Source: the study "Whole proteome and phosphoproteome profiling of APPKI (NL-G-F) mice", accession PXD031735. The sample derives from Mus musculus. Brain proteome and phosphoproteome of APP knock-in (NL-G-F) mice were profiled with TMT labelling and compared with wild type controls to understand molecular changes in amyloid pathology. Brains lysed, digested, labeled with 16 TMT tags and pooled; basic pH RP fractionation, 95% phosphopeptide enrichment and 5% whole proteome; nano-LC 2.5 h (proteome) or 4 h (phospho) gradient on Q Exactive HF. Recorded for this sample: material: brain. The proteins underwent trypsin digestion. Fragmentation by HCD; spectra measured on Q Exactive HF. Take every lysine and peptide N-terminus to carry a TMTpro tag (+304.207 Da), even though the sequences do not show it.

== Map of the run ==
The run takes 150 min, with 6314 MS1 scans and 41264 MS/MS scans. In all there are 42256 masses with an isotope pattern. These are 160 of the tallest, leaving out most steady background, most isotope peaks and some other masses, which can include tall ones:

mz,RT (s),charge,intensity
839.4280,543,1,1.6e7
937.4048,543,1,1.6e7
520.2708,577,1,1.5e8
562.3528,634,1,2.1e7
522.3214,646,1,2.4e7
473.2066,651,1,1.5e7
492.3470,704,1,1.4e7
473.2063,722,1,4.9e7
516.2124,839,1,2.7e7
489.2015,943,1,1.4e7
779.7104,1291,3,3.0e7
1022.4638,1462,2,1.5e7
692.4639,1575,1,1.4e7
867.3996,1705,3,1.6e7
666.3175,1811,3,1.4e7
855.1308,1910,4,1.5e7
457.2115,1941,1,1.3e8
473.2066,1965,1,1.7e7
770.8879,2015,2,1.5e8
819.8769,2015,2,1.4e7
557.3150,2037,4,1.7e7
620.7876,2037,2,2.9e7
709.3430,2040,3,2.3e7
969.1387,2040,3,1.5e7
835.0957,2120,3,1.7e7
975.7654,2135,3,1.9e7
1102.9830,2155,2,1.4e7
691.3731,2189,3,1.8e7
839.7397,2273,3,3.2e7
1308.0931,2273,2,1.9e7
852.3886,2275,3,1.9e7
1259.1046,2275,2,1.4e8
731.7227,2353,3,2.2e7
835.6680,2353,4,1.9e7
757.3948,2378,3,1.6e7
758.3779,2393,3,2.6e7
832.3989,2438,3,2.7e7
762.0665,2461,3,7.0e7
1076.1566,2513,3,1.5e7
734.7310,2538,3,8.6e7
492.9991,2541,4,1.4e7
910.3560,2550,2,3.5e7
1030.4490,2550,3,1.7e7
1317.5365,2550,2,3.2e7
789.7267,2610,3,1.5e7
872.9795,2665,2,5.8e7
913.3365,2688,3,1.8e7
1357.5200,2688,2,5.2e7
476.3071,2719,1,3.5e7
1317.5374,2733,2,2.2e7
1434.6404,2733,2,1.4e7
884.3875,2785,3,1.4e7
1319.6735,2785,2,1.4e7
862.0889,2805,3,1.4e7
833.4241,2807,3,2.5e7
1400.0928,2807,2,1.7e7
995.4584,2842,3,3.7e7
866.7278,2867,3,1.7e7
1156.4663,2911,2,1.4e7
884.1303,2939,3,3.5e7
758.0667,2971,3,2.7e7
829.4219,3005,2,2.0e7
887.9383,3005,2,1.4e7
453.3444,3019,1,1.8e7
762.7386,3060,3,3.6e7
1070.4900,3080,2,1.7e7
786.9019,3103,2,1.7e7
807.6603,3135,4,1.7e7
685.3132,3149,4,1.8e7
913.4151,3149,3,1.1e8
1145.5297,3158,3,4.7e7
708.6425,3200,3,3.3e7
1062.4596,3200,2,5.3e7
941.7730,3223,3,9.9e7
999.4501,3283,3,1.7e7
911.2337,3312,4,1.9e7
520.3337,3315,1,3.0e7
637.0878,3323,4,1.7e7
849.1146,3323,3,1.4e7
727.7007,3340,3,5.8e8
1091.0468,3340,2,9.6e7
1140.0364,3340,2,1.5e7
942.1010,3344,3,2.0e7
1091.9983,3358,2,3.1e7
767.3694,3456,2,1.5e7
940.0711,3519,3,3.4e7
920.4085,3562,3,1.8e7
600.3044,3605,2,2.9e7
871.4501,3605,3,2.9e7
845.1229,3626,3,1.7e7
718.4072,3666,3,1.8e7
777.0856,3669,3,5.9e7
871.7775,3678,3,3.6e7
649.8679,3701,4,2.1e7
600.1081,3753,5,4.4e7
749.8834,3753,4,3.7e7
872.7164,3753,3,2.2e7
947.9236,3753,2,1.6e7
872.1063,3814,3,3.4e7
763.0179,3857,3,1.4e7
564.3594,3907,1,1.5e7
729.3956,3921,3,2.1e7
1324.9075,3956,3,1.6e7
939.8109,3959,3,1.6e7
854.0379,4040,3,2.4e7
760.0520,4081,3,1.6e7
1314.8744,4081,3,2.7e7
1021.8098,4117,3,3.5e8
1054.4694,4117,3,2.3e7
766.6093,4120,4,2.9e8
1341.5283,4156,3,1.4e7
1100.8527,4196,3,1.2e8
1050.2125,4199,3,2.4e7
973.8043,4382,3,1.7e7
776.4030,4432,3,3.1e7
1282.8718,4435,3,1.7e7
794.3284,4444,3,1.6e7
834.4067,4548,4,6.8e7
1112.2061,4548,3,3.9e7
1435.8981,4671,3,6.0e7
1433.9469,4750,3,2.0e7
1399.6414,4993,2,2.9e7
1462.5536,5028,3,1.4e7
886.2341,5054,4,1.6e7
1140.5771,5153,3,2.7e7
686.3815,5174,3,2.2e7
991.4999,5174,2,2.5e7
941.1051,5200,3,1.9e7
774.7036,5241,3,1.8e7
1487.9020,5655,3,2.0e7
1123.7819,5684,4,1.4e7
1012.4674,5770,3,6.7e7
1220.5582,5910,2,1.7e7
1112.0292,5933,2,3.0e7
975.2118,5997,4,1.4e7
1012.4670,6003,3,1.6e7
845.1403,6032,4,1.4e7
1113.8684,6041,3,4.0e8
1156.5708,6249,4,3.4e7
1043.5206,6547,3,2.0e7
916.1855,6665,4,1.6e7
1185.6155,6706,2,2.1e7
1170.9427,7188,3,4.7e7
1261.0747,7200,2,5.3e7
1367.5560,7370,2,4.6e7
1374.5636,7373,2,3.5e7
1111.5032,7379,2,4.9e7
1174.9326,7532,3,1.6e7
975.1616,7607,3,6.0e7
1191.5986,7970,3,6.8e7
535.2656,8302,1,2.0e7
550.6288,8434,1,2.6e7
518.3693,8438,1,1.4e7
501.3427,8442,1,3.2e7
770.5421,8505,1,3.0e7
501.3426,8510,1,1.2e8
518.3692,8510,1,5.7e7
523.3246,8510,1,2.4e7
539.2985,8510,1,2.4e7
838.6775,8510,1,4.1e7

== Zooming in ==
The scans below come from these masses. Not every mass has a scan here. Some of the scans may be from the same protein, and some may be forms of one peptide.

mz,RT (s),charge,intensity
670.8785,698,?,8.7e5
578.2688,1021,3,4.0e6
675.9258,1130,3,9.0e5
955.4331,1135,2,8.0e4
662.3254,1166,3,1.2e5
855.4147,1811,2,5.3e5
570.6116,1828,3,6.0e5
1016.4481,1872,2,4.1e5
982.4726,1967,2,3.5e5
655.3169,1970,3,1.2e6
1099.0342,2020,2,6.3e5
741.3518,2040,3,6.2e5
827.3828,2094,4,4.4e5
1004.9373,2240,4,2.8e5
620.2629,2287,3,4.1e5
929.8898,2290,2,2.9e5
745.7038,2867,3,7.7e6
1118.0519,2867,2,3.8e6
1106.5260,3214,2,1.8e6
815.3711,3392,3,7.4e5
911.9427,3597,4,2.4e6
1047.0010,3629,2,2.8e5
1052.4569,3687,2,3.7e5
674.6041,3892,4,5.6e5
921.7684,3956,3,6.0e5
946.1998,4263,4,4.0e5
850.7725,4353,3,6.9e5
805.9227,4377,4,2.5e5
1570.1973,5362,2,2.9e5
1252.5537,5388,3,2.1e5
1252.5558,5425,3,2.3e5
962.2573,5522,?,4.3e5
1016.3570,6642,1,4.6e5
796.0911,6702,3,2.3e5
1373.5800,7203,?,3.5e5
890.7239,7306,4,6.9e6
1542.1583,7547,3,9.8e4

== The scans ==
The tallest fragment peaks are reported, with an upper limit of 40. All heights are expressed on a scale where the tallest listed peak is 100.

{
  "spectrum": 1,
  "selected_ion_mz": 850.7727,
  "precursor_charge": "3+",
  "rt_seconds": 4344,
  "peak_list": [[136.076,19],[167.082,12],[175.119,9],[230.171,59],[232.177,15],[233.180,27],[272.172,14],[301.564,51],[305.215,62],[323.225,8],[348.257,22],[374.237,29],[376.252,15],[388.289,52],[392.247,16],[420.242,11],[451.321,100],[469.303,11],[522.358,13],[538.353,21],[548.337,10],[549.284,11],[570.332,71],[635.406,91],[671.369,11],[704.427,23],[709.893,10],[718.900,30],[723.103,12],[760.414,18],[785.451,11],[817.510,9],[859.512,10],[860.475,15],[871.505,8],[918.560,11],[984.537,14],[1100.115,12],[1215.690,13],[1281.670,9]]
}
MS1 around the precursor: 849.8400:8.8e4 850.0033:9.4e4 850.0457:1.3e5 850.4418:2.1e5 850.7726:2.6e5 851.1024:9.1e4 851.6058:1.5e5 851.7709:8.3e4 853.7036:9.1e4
Putative peptide: AKESDLS[+79.9663]DTLS[+79.9663]PSK - high, 95%
From: Sarcolemmal membrane-associated protein (Slmap, Q3URD3)
Ion assignments: 305.215 -> whole tag | 348.257 -> a1 | 376.252 -> b1 | 451.321 -> y1 | 469.303 -> b3^2 | 538.353 -> y2 | 570.332 -> b5^2 | 635.406 -> y3 | 704.427 -> y4-98 | 718.900 -> b8-98^2 | 817.510 -> y5-98 | 918.560 -> y6-98

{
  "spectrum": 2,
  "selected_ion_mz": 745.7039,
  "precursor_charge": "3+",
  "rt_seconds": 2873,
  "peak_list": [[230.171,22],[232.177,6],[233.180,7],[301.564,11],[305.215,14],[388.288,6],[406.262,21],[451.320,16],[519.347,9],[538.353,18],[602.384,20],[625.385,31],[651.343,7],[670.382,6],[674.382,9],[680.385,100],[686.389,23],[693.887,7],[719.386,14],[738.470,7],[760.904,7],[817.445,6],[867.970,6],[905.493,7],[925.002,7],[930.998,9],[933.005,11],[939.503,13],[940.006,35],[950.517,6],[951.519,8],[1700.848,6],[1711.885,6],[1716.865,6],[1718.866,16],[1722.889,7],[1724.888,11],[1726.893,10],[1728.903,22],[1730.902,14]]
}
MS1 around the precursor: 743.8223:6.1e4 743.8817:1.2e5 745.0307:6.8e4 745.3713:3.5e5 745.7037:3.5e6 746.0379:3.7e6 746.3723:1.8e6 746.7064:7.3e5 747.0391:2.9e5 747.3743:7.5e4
Putative peptide: TLT[+79.9663]SGSRES[+79.9663]NISSK - low, 40%; alternatively TLT[+79.9663]SGS[+79.9663]RESNISSK - very low, 35%; alternatively TLT[+79.9663]S[+79.9663]GSRESNISSK - very low, 20%
The doubt is over which residue is modified.
From: BTB/POZ domain-containing protein KCTD16 (Kctd16, Q5DTY9)
Ion assignments under the best match: 305.215 -> whole tag | 406.262 -> b1 | 451.320 -> y1 | 519.347 -> b2 | 538.353 -> y2 | 602.384 -> b3-98 | 625.385 -> y3 | 719.386 -> y11-98^2 | 738.470 -> y4

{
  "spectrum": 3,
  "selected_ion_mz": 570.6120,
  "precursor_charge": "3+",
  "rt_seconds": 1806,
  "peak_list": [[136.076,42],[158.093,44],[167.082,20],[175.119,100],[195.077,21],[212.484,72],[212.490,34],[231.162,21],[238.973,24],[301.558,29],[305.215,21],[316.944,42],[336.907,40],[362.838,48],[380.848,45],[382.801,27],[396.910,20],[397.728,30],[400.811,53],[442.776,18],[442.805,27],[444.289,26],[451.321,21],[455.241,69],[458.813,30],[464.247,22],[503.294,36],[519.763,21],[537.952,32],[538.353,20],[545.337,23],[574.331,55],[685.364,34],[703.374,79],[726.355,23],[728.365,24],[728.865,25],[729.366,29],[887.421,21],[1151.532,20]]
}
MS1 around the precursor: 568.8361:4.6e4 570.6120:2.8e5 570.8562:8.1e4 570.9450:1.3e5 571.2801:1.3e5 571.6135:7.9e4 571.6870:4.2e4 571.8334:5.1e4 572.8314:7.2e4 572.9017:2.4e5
Putative peptide: RTYS[+79.9663]DEASQLR - very high, 99%
From: Rab11 family-interacting protein 5 (Rab11fip5, Q8R361)
Ion assignments: 136.076 -> imm(Y) | 158.093 -> y1-17 | 175.119 -> y1 | 231.162 -> b1^2 | 305.215 -> whole tag | 397.728 -> b4-98^2 | 455.241 -> b5-98^2 | 503.294 -> y4 | 519.763 -> b6-98^2 | 537.952 -> prec-98^3 | 545.337 -> b2-17 | 574.331 -> y5 | 685.364 -> y6-18 | 703.374 -> y6 | 887.421 -> y8-98 | 1151.532 -> y10-98

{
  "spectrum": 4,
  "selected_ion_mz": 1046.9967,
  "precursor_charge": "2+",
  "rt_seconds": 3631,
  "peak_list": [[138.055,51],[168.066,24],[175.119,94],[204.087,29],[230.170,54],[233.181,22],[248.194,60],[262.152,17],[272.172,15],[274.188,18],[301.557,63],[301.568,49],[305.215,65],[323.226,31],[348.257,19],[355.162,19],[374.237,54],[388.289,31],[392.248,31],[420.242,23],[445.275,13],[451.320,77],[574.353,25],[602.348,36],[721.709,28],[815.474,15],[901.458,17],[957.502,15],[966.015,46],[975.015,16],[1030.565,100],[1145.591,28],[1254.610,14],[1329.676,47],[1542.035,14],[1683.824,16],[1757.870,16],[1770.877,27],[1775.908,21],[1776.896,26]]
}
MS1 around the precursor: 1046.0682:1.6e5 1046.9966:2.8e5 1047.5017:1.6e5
Putative peptide: S[+79.9663]LDM[+15.9949]TDNTNSQLVVR - high, 85%
From: Rho guanine nucleotide exchange factor 7 (Arhgef7, Q9ES28)
Ion assignments: 175.119 -> y1 | 274.188 -> y2 | 305.215 -> whole tag | 602.348 -> b3-98 | 815.474 -> y7 | 1030.565 -> y9 | 1145.591 -> y10 | 1329.676 -> y12-64

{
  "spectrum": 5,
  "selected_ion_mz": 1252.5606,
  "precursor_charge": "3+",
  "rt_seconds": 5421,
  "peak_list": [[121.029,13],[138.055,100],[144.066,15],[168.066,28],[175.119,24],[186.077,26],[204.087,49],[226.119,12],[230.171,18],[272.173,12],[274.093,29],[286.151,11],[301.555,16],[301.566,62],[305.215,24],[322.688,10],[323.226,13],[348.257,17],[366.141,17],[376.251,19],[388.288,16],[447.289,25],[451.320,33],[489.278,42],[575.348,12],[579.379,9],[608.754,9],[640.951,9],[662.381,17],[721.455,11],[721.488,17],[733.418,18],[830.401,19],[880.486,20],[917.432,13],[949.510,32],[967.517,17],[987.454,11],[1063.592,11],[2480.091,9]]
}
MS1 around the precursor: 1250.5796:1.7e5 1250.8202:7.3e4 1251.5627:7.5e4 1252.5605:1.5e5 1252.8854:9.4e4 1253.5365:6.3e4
Putative peptide: AAQSAFSIPS[+79.9663]AGGGGGPYGSQDSVHS[+79.9663]SPEDSVGAR isolated at M+1 - very low, 20%; alternatively AAQSAFSIPS[+79.9663]AGGGGGPYGSQDS[+79.9663]VHSSPEDSVGAR isolated at M+1 - very low, 15%; alternatively AAQSAFSIPSAGGGGGPYGSQDS[+79.9663]VHS[+79.9663]SPEDSVGAR isolated at M+1 - very low, 10%; alternatively AAQSAFSIPSAGGGGGPYGS[+79.9663]QDSVHS[+79.9663]SPEDSVGAR isolated at M+1 - very low, 10%
The doubt is over which residue is modified.
From: E3 ubiquitin-protein ligase ZNRF2 (Znrf2, Q71FD5), if the peptide is right
Ion assignments under the best match: 175.119 -> y1 | 286.151 -> y3-17 | 305.215 -> whole tag | 348.257 -> a1 | 376.251 -> b1 | 447.289 -> b2 | 489.278 -> y5 | 575.348 -> b3 | 662.381 -> b4 | 733.418 -> b5 | 830.401 -> y8 | 880.486 -> b6 | 917.432 -> y9 | 949.510 -> b7-18 | 967.517 -> b7

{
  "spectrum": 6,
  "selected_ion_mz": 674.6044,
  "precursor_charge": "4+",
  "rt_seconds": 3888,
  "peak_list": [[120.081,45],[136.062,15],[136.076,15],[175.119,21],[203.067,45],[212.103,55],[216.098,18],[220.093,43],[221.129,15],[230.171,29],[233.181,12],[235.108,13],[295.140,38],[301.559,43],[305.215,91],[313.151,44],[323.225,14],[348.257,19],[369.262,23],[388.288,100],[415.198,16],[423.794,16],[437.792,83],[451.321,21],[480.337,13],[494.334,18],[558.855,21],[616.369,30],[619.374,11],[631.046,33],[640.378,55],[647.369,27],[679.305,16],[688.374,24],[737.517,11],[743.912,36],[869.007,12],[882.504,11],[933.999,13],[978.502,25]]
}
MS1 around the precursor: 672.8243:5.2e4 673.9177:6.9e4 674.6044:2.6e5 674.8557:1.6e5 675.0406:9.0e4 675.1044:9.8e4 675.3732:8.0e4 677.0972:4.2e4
Putative peptide: KHIEDS[+79.9663]GEKPNTFSN - moderate, 80%
From: Secretogranin-1 (Chgb, P16014), if the peptide is right
Ion assignments: 120.081 -> imm(F) | 203.067 -> y2-17 | 220.093 -> y2 | 295.140 -> int(PNT-18) | 305.215 -> whole tag | 313.151 -> int(PNT) | 369.262 -> b1^2 | 437.792 -> b2^2 | 494.334 -> b3^2 | 558.855 -> b4^2 | 616.369 -> b5^2 | 619.374 -> int(GEK) | 679.305 -> y6 | 737.517 -> b1 | 743.912 -> b8-98^2

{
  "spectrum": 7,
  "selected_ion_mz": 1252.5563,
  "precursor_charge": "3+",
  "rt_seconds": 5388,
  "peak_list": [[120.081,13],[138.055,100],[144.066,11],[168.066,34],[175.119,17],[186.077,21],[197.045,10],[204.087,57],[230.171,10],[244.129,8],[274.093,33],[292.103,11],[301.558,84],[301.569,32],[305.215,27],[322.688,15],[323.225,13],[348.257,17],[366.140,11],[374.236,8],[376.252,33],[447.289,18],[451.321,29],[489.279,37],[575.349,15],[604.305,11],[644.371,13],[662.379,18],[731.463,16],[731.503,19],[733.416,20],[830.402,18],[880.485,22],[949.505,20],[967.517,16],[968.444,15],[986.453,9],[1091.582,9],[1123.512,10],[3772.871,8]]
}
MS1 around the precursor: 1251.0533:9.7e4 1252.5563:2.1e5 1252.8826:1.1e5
Putative peptide: AAQSAFSIPS[+79.9663]AGGGGGPYGSQDSVHSS[+79.9663]PEDSVGAR isolated at M+1 - very low, 30%; alternatively AAQSAFSIPSAGGGGGPYGSQDS[+79.9663]VHSS[+79.9663]PEDSVGAR isolated at M+1 - very low, 15%; alternatively AAQSAFSIPSAGGGGGPYGS[+79.9663]QDSVHSS[+79.9663]PEDSVGAR isolated at M+1 - very low, 15%; alternatively AAQSAFSIPSAGGGGGPY[+79.9663]GSQDSVHSS[+79.9663]PEDSVGAR isolated at M+1 - very low, 10%
The doubt is over which residue is modified.
From: E3 ubiquitin-protein ligase ZNRF2 (Znrf2, Q71FD5), if the peptide is right
Ion assignments under the best match: 120.081 -> imm(F) | 175.119 -> y1 | 244.129 -> int(SVG) | 305.215 -> whole tag | 348.257 -> a1 | 376.252 -> b1 | 447.289 -> b2 | 489.279 -> y5 | 575.349 -> b3 | 604.305 -> y6 | 644.371 -> b4-18 | 662.379 -> b4 | 733.416 -> b5 | 830.402 -> y8 | 880.485 -> b6 | 949.505 -> b7-18 | 967.517 -> b7 | 986.453 -> y10-98 | 1123.512 -> y11-98

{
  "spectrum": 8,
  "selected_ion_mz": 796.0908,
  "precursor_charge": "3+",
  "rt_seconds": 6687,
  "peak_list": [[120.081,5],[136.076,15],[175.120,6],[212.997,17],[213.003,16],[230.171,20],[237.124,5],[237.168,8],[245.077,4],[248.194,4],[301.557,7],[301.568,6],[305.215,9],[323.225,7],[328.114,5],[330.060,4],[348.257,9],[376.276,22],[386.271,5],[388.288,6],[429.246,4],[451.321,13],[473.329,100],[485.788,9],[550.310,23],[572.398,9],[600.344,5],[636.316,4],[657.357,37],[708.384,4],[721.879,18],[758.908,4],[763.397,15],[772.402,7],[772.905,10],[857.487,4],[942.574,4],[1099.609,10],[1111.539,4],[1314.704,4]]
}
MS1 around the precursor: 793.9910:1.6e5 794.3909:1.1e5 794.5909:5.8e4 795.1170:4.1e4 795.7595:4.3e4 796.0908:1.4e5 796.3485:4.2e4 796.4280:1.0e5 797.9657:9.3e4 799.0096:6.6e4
Putative peptide: not identified

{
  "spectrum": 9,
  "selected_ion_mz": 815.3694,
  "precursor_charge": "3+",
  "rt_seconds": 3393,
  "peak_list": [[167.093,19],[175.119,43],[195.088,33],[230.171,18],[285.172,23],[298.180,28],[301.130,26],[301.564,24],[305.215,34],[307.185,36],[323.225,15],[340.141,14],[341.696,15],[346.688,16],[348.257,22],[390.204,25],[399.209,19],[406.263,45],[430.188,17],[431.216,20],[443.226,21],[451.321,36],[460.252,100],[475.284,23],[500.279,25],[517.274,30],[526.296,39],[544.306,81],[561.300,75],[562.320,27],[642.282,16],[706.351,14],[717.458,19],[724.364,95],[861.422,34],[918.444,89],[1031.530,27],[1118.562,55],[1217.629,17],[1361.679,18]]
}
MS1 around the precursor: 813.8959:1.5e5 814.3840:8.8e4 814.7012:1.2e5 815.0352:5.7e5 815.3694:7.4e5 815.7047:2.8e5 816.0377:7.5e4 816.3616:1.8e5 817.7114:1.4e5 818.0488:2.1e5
Putative peptide: none found

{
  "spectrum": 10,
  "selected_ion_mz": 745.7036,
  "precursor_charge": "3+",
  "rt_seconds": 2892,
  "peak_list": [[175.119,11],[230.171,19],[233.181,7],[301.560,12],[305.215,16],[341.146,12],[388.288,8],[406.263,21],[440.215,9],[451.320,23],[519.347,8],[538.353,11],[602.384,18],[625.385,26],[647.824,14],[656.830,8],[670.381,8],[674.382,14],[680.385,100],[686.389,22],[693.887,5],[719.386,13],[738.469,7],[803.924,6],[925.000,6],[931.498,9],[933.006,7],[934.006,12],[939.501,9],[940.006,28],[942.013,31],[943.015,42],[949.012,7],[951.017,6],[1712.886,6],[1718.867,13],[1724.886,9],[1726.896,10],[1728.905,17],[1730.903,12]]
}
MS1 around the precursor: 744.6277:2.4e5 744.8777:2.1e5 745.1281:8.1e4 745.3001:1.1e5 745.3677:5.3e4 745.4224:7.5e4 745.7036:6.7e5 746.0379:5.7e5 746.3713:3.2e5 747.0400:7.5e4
Putative peptide: TLT[+79.9663]SGSRES[+79.9663]NISSK - very low, 35%; alternatively TLT[+79.9663]SGS[+79.9663]RESNISSK - very low, 35%; alternatively TLT[+79.9663]S[+79.9663]GSRESNISSK - very low, 20%
The doubt is over which residue is modified.
From: BTB/POZ domain-containing protein KCTD16 (Kctd16, Q5DTY9)
Ion assignments under the best match: 305.215 -> whole tag | 406.263 -> b1 | 451.320 -> y1 | 519.347 -> b2 | 538.353 -> y2 | 602.384 -> b3-98 | 625.385 -> y3 | 719.386 -> y11-98^2 | 738.469 -> y4

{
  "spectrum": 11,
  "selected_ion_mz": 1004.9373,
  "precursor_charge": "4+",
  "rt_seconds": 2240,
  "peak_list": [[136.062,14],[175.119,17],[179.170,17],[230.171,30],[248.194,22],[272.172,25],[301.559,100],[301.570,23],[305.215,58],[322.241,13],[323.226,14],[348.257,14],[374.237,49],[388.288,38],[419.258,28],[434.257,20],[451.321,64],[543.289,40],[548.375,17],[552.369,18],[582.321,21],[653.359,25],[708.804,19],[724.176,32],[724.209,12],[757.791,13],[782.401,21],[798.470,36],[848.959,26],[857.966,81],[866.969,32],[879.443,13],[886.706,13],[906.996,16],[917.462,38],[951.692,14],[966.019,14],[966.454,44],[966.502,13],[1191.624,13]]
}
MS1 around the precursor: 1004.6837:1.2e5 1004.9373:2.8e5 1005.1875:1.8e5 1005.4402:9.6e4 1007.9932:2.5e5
Putative peptide: NYAES[+79.9663]DHS[+79.9663]EDEDNDNNSATTEESNKK isolated at M+1 - high, 85%
From: Arginine-glutamic acid dipeptide repeats protein (Rere, Q80TZ9)
Ion assignments: 305.215 -> whole tag | 419.258 -> b1 | 451.321 -> y1 | 582.321 -> b2 | 653.359 -> b3 | 757.791 -> b10-98^2 | 782.401 -> b4 | 966.019 -> y12^2 | 966.454 -> b6-98

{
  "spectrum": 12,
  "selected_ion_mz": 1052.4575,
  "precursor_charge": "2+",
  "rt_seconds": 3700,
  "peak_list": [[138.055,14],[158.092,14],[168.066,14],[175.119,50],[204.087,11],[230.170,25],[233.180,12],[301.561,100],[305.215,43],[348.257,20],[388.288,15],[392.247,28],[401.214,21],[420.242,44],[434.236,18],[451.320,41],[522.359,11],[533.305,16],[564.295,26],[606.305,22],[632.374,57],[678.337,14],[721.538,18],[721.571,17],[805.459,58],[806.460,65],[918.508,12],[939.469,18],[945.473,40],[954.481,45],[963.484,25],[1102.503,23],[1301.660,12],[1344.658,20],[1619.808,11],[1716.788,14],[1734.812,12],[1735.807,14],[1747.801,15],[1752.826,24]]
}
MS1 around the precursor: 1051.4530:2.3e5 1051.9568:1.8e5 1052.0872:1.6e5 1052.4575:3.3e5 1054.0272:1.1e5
Putative peptide: SGDNS[+79.9663]SSS[+79.9663]LGDVVTGTR isolated at M+1 - very low, 25%; alternatively SGDNS[+79.9663]S[+79.9663]SSLGDVVTGTR isolated at M+1 - very low, 20%; alternatively SGDNS[+79.9663]SS[+79.9663]SLGDVVTGTR isolated at M+1 - very low, 15%; alternatively SGDNSS[+79.9663]SS[+79.9663]LGDVVTGTR isolated at M+1 - very low, 10%
The doubt is over which residue is modified.
From: Voltage-dependent L-type calcium channel subunit beta-1 (Cacnb1, Q8R3Z5), if the peptide is right
Ion assignments under the best match: 158.092 -> y1-17 | 175.119 -> y1 | 305.215 -> whole tag | 392.247 -> b1 | 434.236 -> y4 | 533.305 -> y5 | 564.295 -> b3 | 632.374 -> y6 | 678.337 -> b4

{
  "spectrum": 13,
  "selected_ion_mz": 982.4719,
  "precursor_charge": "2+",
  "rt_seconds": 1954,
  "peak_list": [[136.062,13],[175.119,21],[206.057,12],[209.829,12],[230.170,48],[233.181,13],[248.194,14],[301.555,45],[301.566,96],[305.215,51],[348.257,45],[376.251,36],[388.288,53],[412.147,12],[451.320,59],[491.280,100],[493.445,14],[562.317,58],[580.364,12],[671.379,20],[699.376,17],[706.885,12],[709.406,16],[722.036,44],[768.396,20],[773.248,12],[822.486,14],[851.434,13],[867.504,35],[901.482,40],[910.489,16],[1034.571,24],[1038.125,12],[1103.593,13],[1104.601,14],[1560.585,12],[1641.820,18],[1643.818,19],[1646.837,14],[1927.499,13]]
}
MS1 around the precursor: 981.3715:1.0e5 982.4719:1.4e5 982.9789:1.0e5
Putative peptide: ADAHS[+79.9663]M[+15.9949]ELEEK - very high, 99%
From: Secretogranin-1 (Chgb, P16014)
Ion assignments: 305.215 -> whole tag | 348.257 -> a1 | 376.251 -> b1 | 451.320 -> y1 | 491.280 -> b2 | 562.317 -> b3 | 580.364 -> y2 | 671.379 -> a4 | 699.376 -> b4 | 709.406 -> y3 | 768.396 -> b5-98 | 822.486 -> y4 | 1034.571 -> y6-64

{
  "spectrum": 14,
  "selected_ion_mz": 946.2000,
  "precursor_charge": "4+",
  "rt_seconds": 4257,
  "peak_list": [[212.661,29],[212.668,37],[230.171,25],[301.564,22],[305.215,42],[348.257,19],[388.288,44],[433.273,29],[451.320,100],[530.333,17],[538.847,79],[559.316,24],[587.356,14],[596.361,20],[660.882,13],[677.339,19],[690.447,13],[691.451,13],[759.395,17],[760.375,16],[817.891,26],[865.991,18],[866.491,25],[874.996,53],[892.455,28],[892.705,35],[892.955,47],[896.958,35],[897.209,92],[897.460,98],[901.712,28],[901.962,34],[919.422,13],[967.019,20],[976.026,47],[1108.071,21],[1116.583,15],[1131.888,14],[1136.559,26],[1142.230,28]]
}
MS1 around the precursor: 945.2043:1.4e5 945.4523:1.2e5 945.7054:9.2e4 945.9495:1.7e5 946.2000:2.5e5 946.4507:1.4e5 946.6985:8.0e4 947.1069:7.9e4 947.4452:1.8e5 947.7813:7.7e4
Putative peptide: QGS[+79.9663]AESYTSRPS[+79.9663]DSDVSLEEDREALRK isolated at M+1 - very low, 35%; alternatively QGS[+79.9663]AESYTSRPSDS[+79.9663]DVSLEEDREALRK isolated at M+1 - very low, 15%; alternatively QGS[+79.9663]AESYTSRPSDSDVS[+79.9663]LEEDREALRK isolated at M+1 - very low, 10%; alternatively QGS[+79.9663]AES[+79.9663]YTSRPSDSDVSLEEDREALRK isolated at M+1 - very low, 5%
The doubt is over which residue is modified.
From: Voltage-dependent L-type calcium channel subunit beta-1 (Cacnb1, Q8R3Z5), if the peptide is right
Ion assignments under the best match: 305.215 -> whole tag | 433.273 -> b1 | 451.320 -> y1 | 530.333 -> y6-17^2 | 538.847 -> y6^2 | 559.316 -> b3-98 | 587.356 -> y7-18^2 | 596.361 -> y7^2 | 660.882 -> y8^2 | 677.339 -> b10-98^2 | 759.395 -> b5-98 | 865.991 -> y12-18^2 | 866.491 -> y12-17^2 | 874.996 -> y12^2 | 967.019 -> y14-18^2 | 976.026 -> y14^2 | 1116.583 -> y17-98^2

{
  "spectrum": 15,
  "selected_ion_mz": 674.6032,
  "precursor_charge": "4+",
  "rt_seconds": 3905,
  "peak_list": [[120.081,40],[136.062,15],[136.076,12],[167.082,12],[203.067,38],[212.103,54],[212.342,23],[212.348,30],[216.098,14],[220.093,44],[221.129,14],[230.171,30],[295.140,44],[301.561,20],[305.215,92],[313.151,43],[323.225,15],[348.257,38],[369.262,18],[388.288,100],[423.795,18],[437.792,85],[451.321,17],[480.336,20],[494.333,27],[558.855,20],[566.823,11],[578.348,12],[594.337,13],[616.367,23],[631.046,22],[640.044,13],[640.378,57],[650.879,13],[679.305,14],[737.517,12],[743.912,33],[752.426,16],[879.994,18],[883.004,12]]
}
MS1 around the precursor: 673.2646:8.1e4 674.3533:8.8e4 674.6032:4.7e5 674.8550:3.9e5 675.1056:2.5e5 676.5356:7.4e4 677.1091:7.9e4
Putative peptide: KHIEDS[+79.9663]GEKPNTFSN - very high, 99%
From: Secretogranin-1 (Chgb, P16014)
Ion assignments: 120.081 -> imm(F) | 203.067 -> y2-17 | 220.093 -> y2 | 295.140 -> int(PNT-18) | 305.215 -> whole tag | 313.151 -> int(PNT) | 369.262 -> b1^2 | 437.792 -> b2^2 | 494.333 -> b3^2 | 558.855 -> b4^2 | 616.367 -> b5^2 | 650.879 -> b6-98^2 | 679.305 -> y6 | 737.517 -> b1 | 743.912 -> b8-98^2

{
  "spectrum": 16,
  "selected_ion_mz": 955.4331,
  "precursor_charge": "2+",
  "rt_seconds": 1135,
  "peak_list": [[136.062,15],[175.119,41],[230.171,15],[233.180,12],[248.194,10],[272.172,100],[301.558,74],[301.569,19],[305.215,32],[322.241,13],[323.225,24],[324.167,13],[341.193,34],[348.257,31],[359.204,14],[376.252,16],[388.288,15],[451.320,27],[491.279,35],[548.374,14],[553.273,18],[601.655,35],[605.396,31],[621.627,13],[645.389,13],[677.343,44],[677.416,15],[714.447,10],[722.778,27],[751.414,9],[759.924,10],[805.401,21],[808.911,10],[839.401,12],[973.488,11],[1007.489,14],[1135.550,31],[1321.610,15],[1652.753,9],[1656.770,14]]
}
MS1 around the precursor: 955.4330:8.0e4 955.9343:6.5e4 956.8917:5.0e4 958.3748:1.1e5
Putative peptide: ADADAGPAGGTAPDS[+79.9663]PR - high, 95%
From: Cytohesin-2 (Cyth2, A0A991EQU8)
Ion assignments: 175.119 -> y1 | 272.172 -> y2 | 305.215 -> whole tag | 341.193 -> y3-98 | 348.257 -> a1 | 376.252 -> b1 | 491.279 -> b2 | 553.273 -> y5-98 | 677.343 -> b4 | 805.401 -> b6 | 839.401 -> y9-98 | 973.488 -> b8 | 1007.489 -> y11-98 | 1135.550 -> y13-98 | 1321.610 -> y15-98

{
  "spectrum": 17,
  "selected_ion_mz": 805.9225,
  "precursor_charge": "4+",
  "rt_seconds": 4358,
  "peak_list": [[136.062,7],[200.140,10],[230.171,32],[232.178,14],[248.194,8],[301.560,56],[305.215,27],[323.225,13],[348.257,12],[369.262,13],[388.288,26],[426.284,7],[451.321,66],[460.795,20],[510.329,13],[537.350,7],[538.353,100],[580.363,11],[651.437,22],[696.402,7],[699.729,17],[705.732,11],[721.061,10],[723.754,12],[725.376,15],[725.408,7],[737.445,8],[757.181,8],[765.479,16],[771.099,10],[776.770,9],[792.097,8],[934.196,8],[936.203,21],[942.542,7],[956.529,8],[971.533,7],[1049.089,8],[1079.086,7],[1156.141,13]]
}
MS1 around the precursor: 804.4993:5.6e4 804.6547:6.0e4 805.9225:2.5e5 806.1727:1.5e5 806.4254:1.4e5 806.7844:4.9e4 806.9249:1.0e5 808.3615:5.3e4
Putative peptide: KNS[+79.9663]VSINRPAM[+15.9949]S[+79.9663]ASEVNISK - very low, 35%; alternatively KNS[+79.9663]VSINRPAM[+15.9949]SAS[+79.9663]EVNISK - very low, 30%; alternatively KNS[+79.9663]VS[+79.9663]INRPAM[+15.9949]SASEVNISK - very low, 20%
The doubt is over which residue is modified.
From: Triacylglycerol hydrolase DDHD2 (Ddhd2, Q80Y98)
Ion assignments under the best match: 305.215 -> whole tag | 369.262 -> b1^2 | 426.284 -> b2^2 | 451.321 -> y1 | 460.795 -> b3-98^2 | 510.329 -> b4-98^2 | 538.353 -> y2 | 651.437 -> y3 | 765.479 -> y4

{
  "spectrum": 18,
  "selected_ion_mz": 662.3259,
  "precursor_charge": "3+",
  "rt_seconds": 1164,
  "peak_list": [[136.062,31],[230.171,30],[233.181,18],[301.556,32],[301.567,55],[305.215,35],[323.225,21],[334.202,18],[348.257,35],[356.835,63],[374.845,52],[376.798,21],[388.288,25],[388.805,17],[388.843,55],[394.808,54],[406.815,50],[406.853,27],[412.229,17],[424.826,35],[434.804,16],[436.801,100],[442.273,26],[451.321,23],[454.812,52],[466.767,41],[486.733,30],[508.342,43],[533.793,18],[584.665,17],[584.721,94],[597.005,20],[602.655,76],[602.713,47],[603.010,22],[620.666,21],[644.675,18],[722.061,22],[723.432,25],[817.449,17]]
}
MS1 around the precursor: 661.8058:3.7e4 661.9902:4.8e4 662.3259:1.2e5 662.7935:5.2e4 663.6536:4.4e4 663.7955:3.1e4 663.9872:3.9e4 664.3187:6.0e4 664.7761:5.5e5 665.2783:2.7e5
Putative peptide: HRS[+79.9663]S[+79.9663]SLESQGK isolated at M+1 - very low, 25%; alternatively HRS[+79.9663]SS[+79.9663]LESQGK isolated at M+1 - very low, 20%
The doubt is over which residue is modified.
From: FERM domain-containing protein 4A (Frmd4a, Q8BIE6), if the peptide is right
Ion assignments under the best match: 305.215 -> whole tag | 334.202 -> b3-98^2 | 442.273 -> b1 | 451.321 -> y1 | 508.342 -> y2 | 723.432 -> y4

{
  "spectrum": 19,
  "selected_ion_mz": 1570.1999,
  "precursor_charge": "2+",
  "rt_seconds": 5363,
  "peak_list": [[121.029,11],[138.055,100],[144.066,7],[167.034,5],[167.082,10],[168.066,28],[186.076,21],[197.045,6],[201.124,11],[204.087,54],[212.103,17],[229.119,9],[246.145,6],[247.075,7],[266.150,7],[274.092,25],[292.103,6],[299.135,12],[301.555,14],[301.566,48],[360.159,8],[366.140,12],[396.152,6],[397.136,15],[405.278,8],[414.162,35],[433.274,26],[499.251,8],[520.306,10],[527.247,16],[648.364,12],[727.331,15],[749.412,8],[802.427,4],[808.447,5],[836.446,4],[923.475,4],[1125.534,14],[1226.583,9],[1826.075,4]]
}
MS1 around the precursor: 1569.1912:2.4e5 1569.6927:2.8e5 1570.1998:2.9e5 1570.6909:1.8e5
Putative peptide: QSQTSSSDTPASPVSSST[+79.9663]PNSDIMDIN isolated at M+2 - low, 45%; alternatively QSQTSSSDTPAS[+79.9663]PVSSSTPNSDIMDIN isolated at M+2 - very low, 20%; alternatively QSQTSSSDTPASPVSSSTPNS[+79.9663]DIMDIN isolated at M+2 - very low, 15%
The doubt is over which residue is modified.
From: Ubiquitin carboxyl-terminal hydrolase 11 (Usp11, Q99K46), if the peptide is right
Ion assignments under the best match: 229.119 -> y2-17 | 246.145 -> y2 | 405.278 -> a1 | 433.274 -> b1 | 520.306 -> b2 | 648.364 -> b3 | 749.412 -> b4 | 808.447 -> a5 | 836.446 -> b5 | 923.475 -> b6 | 1125.534 -> b8 | 1226.583 -> b9

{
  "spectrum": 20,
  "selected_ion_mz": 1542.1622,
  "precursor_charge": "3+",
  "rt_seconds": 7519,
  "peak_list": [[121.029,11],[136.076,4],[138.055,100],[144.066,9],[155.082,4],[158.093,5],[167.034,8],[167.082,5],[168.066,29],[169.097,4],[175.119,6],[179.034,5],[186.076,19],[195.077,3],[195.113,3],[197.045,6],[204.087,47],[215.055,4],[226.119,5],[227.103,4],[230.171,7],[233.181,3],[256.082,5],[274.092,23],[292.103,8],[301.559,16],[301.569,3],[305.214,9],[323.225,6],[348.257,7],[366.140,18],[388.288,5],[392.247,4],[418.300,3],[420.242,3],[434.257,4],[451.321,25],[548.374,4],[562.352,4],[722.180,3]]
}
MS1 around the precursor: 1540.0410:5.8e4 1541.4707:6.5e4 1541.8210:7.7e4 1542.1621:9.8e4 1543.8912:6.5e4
Putative peptide: unassigned

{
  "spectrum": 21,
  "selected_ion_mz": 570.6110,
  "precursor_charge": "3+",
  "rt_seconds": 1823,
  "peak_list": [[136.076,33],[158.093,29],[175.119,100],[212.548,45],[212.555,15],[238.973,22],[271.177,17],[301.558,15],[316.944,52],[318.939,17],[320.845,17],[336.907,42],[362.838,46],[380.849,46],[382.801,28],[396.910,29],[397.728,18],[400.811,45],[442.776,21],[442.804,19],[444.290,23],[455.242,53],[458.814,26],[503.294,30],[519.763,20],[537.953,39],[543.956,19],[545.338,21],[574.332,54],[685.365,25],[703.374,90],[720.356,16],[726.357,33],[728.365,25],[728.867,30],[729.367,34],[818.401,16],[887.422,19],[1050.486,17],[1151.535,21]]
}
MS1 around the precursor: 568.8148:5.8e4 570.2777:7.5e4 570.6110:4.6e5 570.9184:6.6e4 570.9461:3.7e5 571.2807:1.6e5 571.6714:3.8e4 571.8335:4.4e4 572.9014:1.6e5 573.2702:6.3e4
The same precursor as scan 3 and at about the same time. Shared peaks include that scan's y1, y4, y5 and y6.
Putative peptide: RTYS[+79.9663]DEASQLR - very high, 99%
From: Rab11 family-interacting protein 5 (Rab11fip5, Q8R361)
Ion assignments: 136.076 -> imm(Y) | 158.093 -> y1-17 | 175.119 -> y1 | 271.177 -> y2-17 | 397.728 -> b4-98^2 | 455.242 -> b5-98^2 | 503.294 -> y4 | 519.763 -> b6-98^2 | 537.953 -> prec-98^3 | 545.338 -> b2-17 | 574.332 -> y5 | 685.365 -> y6-18 | 703.374 -> y6 | 818.401 -> y7 | 887.422 -> y8-98 | 1050.486 -> y9-98 | 1151.535 -> y10-98

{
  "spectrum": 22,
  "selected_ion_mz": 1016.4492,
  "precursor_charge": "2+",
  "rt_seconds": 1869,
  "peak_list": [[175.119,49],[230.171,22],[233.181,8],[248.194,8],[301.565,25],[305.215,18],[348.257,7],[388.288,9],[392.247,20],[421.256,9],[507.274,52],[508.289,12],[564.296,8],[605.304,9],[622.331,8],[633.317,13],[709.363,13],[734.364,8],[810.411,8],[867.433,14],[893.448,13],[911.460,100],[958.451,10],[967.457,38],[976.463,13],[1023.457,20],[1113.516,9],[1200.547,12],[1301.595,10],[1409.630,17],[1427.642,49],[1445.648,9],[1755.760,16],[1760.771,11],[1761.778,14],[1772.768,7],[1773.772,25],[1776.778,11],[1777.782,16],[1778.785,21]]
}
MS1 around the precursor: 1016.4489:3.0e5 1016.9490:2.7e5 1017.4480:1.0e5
Putative peptide: SDGS[+79.9663]TSSDTTSNSFVR - very high, 98%
From: Voltage-dependent L-type calcium channel subunit beta-1 (Cacnb1, Q8R3Z5) (or a close relative)
Ion assignments: 175.119 -> y1 | 305.215 -> whole tag | 392.247 -> b1 | 421.256 -> y3 | 507.274 -> b2 | 508.289 -> y4 | 564.296 -> b3 | 605.304 -> y5-17 | 622.331 -> y5 | 633.317 -> b4-98 | 709.363 -> y6 | 734.364 -> b5-98 | 810.411 -> y7 | 893.448 -> y8-18 | 911.460 -> y8 | 967.457 -> prec-98^2 | 1023.457 -> b8-98 | 1113.516 -> y10 | 1200.547 -> y11 | 1301.595 -> y12 | 1427.642 -> y14-98

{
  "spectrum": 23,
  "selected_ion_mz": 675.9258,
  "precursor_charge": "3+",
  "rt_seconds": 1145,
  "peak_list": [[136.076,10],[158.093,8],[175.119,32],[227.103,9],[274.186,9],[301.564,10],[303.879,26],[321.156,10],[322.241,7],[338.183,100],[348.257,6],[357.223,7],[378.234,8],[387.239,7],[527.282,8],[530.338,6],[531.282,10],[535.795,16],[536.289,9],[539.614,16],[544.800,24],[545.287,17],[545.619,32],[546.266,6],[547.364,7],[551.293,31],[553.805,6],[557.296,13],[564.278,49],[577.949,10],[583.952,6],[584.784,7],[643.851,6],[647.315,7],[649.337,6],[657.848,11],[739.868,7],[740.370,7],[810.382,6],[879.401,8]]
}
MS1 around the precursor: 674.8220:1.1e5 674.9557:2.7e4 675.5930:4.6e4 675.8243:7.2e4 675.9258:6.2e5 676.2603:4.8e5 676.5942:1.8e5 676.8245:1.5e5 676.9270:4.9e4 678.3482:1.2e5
Putative peptide: S[+79.9663]RS[+79.9663]RS[+79.9663]YT[+79.9663]PEYR - low, 60%; alternatively S[+79.9663]RSRS[+79.9663]Y[+79.9663]T[+79.9663]PEYR - very low, 30%
The doubt is over which residue is modified.
From: Transformer-2 protein homolog alpha (Tra2a, Q6PFR5)
Ion assignments under the best match: 136.076 -> imm(Y) | 158.093 -> y1-17 | 175.119 -> y1 | 227.103 -> int(PE) | 321.156 -> y2-17 | 338.183 -> y2 | 530.338 -> b2-98 | 546.266 -> y4-18 | 564.278 -> y4 | 647.315 -> y5-98 | 810.382 -> y6-98

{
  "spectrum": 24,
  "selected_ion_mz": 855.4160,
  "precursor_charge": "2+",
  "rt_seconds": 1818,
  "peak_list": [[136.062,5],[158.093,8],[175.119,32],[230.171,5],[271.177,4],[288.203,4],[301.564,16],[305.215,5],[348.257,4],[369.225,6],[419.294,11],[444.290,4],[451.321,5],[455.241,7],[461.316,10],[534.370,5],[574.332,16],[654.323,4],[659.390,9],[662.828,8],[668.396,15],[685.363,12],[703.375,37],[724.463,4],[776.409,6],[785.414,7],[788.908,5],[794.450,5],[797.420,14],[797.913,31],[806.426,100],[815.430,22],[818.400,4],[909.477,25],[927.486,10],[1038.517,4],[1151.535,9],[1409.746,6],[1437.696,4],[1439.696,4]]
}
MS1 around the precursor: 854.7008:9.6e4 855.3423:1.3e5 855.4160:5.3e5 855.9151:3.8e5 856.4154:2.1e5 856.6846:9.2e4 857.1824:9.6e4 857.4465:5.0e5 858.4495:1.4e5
Same neutral mass as scan 3, in a different charge state and at about the same time. The peaks in common include that scan's y1, y5 and y6.
Putative peptide: RTYS[+79.9663]DEASQLR - moderate, 75%; alternatively RT[+79.9663]YSDEASQLR - very low, 25%
The doubt is over which residue is modified.
From: Rab11 family-interacting protein 5 (Rab11fip5, Q8R361)
Ion assignments under the best match: 158.093 -> y1-17 | 175.119 -> y1 | 271.177 -> y2-17 | 288.203 -> y2 | 305.215 -> whole tag | 455.241 -> b5-98^2 | 461.316 -> b1 | 534.370 -> a2 | 574.332 -> y5 | 662.828 -> b9-98^2 | 685.363 -> y6-18 | 703.375 -> y6 | 794.450 -> b4-98 | 806.426 -> prec-98^2 | 818.400 -> y7 | 909.477 -> b5-98 | 1038.517 -> b6-98 | 1151.535 -> y10-98

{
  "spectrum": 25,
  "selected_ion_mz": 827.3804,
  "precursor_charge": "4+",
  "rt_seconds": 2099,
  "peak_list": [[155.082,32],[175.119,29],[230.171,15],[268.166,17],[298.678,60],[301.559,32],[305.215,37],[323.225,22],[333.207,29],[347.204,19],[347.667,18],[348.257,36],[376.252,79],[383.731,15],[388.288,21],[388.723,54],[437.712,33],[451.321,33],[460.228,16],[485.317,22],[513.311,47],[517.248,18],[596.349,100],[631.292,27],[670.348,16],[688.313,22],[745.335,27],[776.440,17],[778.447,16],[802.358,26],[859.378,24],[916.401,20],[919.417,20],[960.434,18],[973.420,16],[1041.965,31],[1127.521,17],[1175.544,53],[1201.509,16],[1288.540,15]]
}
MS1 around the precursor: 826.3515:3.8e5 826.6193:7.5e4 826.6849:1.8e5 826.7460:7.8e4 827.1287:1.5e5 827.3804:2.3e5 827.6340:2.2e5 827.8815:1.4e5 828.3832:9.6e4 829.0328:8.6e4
Putative peptide: AHT[+79.9663]PTPGIYM[+15.9949]GRPTHSGGGGGGGGGGGGGGGGGGR isolated at M+1 - high, 85%
From: a variant or close relative of Transformer-2 protein homolog alpha (Tra2a, Q6PFR5)
Ion assignments: 155.082 -> int(PG) | 175.119 -> y1 | 268.166 -> int(PGI) | 298.678 -> b3-98^2 | 305.215 -> whole tag | 347.204 -> b4-98^2 | 347.667 -> b3^2 | 348.257 -> a1 | 376.252 -> b1 | 437.712 -> b5-18^2 | 460.228 -> y6 | 485.317 -> a2 | 513.311 -> b2 | 517.248 -> y7 | 596.349 -> b3-98 | 631.292 -> y9 | 688.313 -> y10 | 745.335 -> y11 | 802.358 -> y12 | 859.378 -> y13 | 916.401 -> y14 | 973.420 -> y15 | 1201.509 -> y19 | 1288.540 -> y20

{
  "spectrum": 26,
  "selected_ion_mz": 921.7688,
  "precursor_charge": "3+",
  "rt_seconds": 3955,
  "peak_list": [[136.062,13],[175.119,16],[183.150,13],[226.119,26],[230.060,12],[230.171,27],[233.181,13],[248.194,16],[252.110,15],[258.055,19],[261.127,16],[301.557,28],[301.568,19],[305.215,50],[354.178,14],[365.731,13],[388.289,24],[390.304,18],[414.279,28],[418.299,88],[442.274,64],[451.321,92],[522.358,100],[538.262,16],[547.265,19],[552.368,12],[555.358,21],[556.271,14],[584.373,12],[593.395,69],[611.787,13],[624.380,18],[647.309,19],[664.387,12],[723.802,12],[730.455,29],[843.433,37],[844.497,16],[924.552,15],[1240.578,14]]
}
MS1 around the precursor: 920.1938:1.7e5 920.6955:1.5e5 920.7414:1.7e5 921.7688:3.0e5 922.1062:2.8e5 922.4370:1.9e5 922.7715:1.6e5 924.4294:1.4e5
Putative peptide: HLS[+79.9663]STS[+79.9663]DDEPLSSVNHAAK - very low, 25%; alternatively HLS[+79.9663]S[+79.9663]TSDDEPLSSVNHAAK - very low, 15%; alternatively HLSS[+79.9663]TS[+79.9663]DDEPLSSVNHAAK - very low, 15%; alternatively HLS[+79.9663]ST[+79.9663]SDDEPLSSVNHAAK - very low, 15%
The doubt is over which residue is modified.
From: Cap-specific mRNA (nucleoside-2'-O-)-methyltransferase 1 (Cmtr1, Q9DBC3), if the peptide is right
Ion assignments under the best match: 252.110 -> int(NH) | 305.215 -> whole tag | 365.731 -> y4^2 | 414.279 -> a1 | 442.274 -> b1 | 451.321 -> y1 | 522.358 -> y2 | 555.358 -> b2 | 593.395 -> y3 | 624.380 -> b3-98 | 664.387 -> y10^2 | 730.455 -> y4 | 844.497 -> y5

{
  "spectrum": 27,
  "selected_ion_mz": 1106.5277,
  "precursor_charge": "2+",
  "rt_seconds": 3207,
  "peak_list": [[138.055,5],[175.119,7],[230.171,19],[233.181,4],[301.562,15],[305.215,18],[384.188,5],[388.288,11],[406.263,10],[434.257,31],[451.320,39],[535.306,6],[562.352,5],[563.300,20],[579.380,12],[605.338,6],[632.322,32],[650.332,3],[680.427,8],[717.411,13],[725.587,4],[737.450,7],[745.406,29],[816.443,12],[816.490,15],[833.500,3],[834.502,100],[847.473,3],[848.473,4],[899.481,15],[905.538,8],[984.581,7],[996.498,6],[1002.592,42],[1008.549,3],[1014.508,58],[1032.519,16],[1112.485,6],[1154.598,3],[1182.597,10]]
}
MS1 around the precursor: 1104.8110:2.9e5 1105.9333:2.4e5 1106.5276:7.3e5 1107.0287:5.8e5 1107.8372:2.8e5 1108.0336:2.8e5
Putative peptide: EES[+79.9663]LAT[+79.9663]DPAPGTQK - very high, 99%
From: Isoform 7 of PALM2-AKAP2 fusion protein (Pakap, O54931-7)
Ion assignments: 305.215 -> whole tag | 384.188 -> int(PGTQ) | 406.263 -> a1 | 434.257 -> b1 | 451.320 -> y1 | 535.306 -> a2 | 562.352 -> y2-17 | 563.300 -> b2 | 579.380 -> y2 | 632.322 -> b3-98 | 680.427 -> y3 | 737.450 -> y4 | 745.406 -> b4-98 | 816.443 -> b5-98 | 816.490 -> y5-18 | 834.502 -> y5 | 905.538 -> y6 | 984.581 -> y7-18 | 1002.592 -> y7 | 1112.485 -> b7-98

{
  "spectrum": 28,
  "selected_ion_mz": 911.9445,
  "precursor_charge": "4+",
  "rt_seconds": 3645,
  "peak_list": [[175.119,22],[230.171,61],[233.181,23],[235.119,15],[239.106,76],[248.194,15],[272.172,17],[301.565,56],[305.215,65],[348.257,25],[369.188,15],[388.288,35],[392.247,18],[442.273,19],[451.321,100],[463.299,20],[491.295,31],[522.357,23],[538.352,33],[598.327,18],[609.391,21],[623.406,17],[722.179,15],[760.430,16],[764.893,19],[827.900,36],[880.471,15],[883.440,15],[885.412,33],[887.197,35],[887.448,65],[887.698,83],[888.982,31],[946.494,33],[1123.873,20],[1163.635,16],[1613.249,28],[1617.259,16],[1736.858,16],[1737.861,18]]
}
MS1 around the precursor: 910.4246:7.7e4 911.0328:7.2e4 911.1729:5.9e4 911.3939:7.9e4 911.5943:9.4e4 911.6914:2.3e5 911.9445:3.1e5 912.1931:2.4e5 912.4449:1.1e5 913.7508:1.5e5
Putative peptide: WT[+79.9663]EGGGHSREGVDDQESLRPSNQQASK isolated at M+1 - moderate, 65%; alternatively WTEGGGHS[+79.9663]REGVDDQESLRPSNQQASK isolated at M+1 - very low, 25%
The doubt is over which residue is modified.
From: Secretogranin-1 (Chgb, P16014)
Ion assignments under the best match: 305.215 -> whole tag | 451.321 -> y1 | 463.299 -> a1 | 491.295 -> b1 | 538.352 -> y2 | 609.391 -> y3 | 760.430 -> y11^2 | 827.900 -> b13-98^2 | 880.471 -> y13-17^2 | 885.412 -> b14-98^2 | 887.197 -> prec-98^4 | 887.448 -> prec-98^4 M+1 | 887.698 -> prec-98^4 M+2 | 888.982 -> y13^2 | 946.494 -> y14^2 | 1163.635 -> y8

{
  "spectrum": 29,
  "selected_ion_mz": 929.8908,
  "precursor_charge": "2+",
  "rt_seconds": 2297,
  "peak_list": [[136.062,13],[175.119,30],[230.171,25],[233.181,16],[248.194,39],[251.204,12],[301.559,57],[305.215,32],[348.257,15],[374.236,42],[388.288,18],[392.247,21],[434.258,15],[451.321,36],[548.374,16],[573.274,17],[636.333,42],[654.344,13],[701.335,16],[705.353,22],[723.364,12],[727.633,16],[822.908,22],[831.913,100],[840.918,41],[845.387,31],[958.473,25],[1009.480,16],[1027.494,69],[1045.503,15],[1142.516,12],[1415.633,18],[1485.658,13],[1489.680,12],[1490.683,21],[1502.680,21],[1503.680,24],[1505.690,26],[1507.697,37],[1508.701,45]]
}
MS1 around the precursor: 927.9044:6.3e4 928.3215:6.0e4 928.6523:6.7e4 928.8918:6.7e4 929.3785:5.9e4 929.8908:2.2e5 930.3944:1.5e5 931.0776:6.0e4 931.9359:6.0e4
Putative peptide: S[+79.9663]FDS[+79.9663]LGSQSSHSR - high, 95%
From: Rho guanine nucleotide exchange factor 7 (Arhgef7, Q9ES28)
Ion assignments: 175.119 -> y1 | 305.215 -> whole tag | 573.274 -> y5 | 636.333 -> b3-98 | 701.335 -> y6 | 845.387 -> y8 | 958.473 -> y9 | 1027.494 -> y10-98 | 1142.516 -> y11-98

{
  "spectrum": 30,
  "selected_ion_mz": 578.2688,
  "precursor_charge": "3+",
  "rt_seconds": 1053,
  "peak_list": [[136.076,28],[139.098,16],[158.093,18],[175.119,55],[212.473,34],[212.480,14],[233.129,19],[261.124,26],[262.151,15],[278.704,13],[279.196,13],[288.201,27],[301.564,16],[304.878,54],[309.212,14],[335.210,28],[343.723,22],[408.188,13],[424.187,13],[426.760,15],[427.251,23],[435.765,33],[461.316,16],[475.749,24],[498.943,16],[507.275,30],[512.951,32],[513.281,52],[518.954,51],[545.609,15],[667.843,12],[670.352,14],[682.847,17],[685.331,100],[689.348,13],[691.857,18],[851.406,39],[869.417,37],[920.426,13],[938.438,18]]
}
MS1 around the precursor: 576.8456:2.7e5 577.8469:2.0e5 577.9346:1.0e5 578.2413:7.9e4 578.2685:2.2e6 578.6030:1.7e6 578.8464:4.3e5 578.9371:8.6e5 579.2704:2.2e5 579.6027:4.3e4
Putative peptide: RRS[+79.9663]PS[+79.9663]PYYSR - very high, 99%
From: Transformer-2 protein homolog alpha (Tra2a, Q6PFR5) (or a close relative)
Ion assignments: 136.076 -> imm(Y) | 158.093 -> y1-17 | 175.119 -> y1 | 262.151 -> y2 | 309.212 -> b2^2 | 343.723 -> b3-98^2 | 408.188 -> y3-17 | 424.187 -> int(PYY) | 461.316 -> b1 | 475.749 -> b5-98^2 | 545.609 -> prec-98^3 | 685.331 -> y5 | 851.406 -> y7-98

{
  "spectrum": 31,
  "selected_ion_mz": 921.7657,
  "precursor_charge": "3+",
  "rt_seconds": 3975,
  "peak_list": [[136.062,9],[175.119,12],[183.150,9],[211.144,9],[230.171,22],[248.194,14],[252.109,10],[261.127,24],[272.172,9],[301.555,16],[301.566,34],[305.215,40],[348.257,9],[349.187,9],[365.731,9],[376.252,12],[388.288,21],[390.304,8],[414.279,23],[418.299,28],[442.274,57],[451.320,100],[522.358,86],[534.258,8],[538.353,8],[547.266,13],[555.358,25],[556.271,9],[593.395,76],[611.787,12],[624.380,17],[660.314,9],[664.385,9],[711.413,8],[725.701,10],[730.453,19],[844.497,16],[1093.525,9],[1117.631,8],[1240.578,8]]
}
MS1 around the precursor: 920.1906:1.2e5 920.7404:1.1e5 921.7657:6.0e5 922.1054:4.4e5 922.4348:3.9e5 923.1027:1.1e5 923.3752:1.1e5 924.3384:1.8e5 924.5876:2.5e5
Putative peptide: HLS[+79.9663]STS[+79.9663]DDEPLSSVNHAAK - very low, 25%; alternatively HLSS[+79.9663]TS[+79.9663]DDEPLSSVNHAAK - very low, 25%; alternatively HLSST[+79.9663]S[+79.9663]DDEPLSSVNHAAK - very low, 15%; alternatively HLSS[+79.9663]T[+79.9663]SDDEPLSSVNHAAK - very low, 15%
The doubt is over which residue is modified.
From: Cap-specific mRNA (nucleoside-2'-O-)-methyltransferase 1 (Cmtr1, Q9DBC3)
Ion assignments under the best match: 183.150 -> int(PL-28) | 211.144 -> int(PL) | 252.109 -> int(NH) | 305.215 -> whole tag | 365.731 -> y4^2 | 414.279 -> a1 | 442.274 -> b1 | 451.320 -> y1 | 522.358 -> y2 | 555.358 -> b2 | 593.395 -> y3 | 624.380 -> b3-98 | 664.385 -> y10^2 | 711.413 -> b4-98 | 730.453 -> y4 | 844.497 -> y5 | 1117.631 -> y8

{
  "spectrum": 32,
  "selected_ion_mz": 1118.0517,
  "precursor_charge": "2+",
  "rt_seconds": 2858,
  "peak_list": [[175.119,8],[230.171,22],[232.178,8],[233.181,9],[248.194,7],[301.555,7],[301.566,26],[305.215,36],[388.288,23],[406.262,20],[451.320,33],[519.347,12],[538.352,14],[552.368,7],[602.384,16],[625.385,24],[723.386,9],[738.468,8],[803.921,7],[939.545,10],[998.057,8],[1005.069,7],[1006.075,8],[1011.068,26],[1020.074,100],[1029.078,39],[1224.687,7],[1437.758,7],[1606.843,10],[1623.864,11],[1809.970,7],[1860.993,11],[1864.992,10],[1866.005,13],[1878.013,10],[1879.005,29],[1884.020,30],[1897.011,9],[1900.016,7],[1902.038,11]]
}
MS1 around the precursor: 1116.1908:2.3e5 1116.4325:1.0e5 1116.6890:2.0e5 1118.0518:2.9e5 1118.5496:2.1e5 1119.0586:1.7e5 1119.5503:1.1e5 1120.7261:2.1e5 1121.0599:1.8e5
Putative peptide: TLT[+79.9663]SGS[+79.9663]RESNISSK - low, 55%; alternatively TLT[+79.9663]S[+79.9663]GSRESNISSK - low, 40%
The doubt is over which residue is modified.
From: BTB/POZ domain-containing protein KCTD16 (Kctd16, Q5DTY9)
Ion assignments under the best match: 305.215 -> whole tag | 406.262 -> b1 | 451.320 -> y1 | 519.347 -> b2 | 538.352 -> y2 | 602.384 -> b3-98 | 625.385 -> y3 | 738.468 -> y4 | 939.545 -> y6 | 1224.687 -> y8 | 1437.758 -> y11-98

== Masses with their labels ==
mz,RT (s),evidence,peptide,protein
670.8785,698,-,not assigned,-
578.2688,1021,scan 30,RRS[+79.9663]PS[+79.9663]PYYSR,Tra2a (or a close relative)
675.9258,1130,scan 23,S[+79.9663]RS[+79.9663]RS[+79.9663]YT[+79.9663]PEYR (site uncertain),Tra2a
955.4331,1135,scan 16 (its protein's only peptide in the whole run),ADADAGPAGGTAPDS[+79.9663]PR,Cyth2 (rests on one peptide)
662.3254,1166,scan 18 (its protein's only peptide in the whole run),HRS[+79.9663]S[+79.9663]SLESQGK isolated at M+1 (only a guess),"Frmd4a, if the peptide is right (rests on one peptide)"
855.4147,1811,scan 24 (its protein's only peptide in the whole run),RTYS[+79.9663]DEASQLR (site uncertain),Rab11fip5 (rests on one peptide)
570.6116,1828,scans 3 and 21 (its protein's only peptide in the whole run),RTYS[+79.9663]DEASQLR,Rab11fip5 (rests on one peptide)
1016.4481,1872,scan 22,SDGS[+79.9663]TSSDTTSNSFVR,Cacnb1 (or a close relative)
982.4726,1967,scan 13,ADAHS[+79.9663]M[+15.9949]ELEEK,Chgb
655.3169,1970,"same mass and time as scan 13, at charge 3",ADAHS[+79.9663]M[+15.9949]ELEEK,Chgb
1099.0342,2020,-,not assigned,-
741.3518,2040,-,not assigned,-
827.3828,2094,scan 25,AHT[+79.9663]PTPGIYM[+15.9949]GRPTHSGGGGGGGGGGGGGGGGGGR isolated at M+1,a variant or close relative of Tra2a
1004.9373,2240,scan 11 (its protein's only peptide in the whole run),NYAES[+79.9663]DHS[+79.9663]EDEDNDNNSATTEESNKK isolated at M+1,Rere (rests on one peptide)
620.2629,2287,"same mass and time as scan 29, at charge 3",S[+79.9663]FDS[+79.9663]LGSQSSHSR,Arhgef7
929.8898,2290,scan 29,S[+79.9663]FDS[+79.9663]LGSQSSHSR,Arhgef7
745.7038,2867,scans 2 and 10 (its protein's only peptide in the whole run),TLT[+79.9663]SGSRES[+79.9663]NISSK (site uncertain),Kctd16 (rests on one peptide)
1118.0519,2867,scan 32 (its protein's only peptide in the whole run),TLT[+79.9663]SGS[+79.9663]RESNISSK (site uncertain),Kctd16 (rests on one peptide)
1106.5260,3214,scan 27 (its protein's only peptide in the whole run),EES[+79.9663]LAT[+79.9663]DPAPGTQK,Pakap (rests on one peptide)
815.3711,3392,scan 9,not assigned,-
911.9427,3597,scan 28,WT[+79.9663]EGGGHSREGVDDQESLRPSNQQASK isolated at M+1 (site uncertain),Chgb
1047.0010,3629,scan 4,S[+79.9663]LDM[+15.9949]TDNTNSQLVVR,Arhgef7
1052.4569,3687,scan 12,SGDNS[+79.9663]SSS[+79.9663]LGDVVTGTR isolated at M+1 (only a guess),"Cacnb1, if the peptide is right"
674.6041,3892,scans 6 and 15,KHIEDS[+79.9663]GEKPNTFSN,Chgb
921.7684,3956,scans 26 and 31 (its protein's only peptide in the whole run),HLS[+79.9663]STS[+79.9663]DDEPLSSVNHAAK (site uncertain),Cmtr1 (rests on one peptide)
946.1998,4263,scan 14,QGS[+79.9663]AESYTSRPS[+79.9663]DSDVSLEEDREALRK isolated at M+1 (only a guess),"Cacnb1, if the peptide is right"
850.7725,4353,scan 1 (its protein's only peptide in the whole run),AKESDLS[+79.9663]DTLS[+79.9663]PSK,Slmap (rests on one peptide)
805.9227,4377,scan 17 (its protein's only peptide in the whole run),KNS[+79.9663]VSINRPAM[+15.9949]S[+79.9663]ASEVNISK (site uncertain),Ddhd2 (rests on one peptide)
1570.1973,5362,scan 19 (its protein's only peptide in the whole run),QSQTSSSDTPASPVSSST[+79.9663]PNSDIMDIN isolated at M+2 (only a guess),"Usp11, if the peptide is right (rests on one peptide)"
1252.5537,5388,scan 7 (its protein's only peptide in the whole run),AAQSAFSIPS[+79.9663]AGGGGGPYGSQDSVHSS[+79.9663]PEDSVGAR isolated at M+1 (only a guess),"Znrf2, if the peptide is right (rests on one peptide)"
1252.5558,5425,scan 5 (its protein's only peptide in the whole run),AAQSAFSIPS[+79.9663]AGGGGGPYGSQDSVHS[+79.9663]SPEDSVGAR isolated at M+1 (only a guess),"Znrf2, if the peptide is right (rests on one peptide)"
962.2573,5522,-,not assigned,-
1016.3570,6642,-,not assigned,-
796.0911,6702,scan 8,not assigned,-
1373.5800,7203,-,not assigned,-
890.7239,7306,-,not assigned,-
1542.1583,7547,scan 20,not assigned,-

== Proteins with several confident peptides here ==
- Scans 4 and 29: 2 peptides of Rho guanine nucleotide exchange factor 7 (Arhgef7, Q9ES28). These scans cover residues 132-144 and 155-169 of its 862 residues.
- Scans 13, 15 and 28: 3 peptides of Secretogranin-1 (Chgb, P16014). These scans cover residues 122-148, 185-199 and 216-226 of its 677 residues. Scan 6 may belong here too.
- Scans 23, 25 and 30: 3 peptides of Transformer-2 protein homolog alpha (Tra2a, Q6PFR5) or of its close relatives.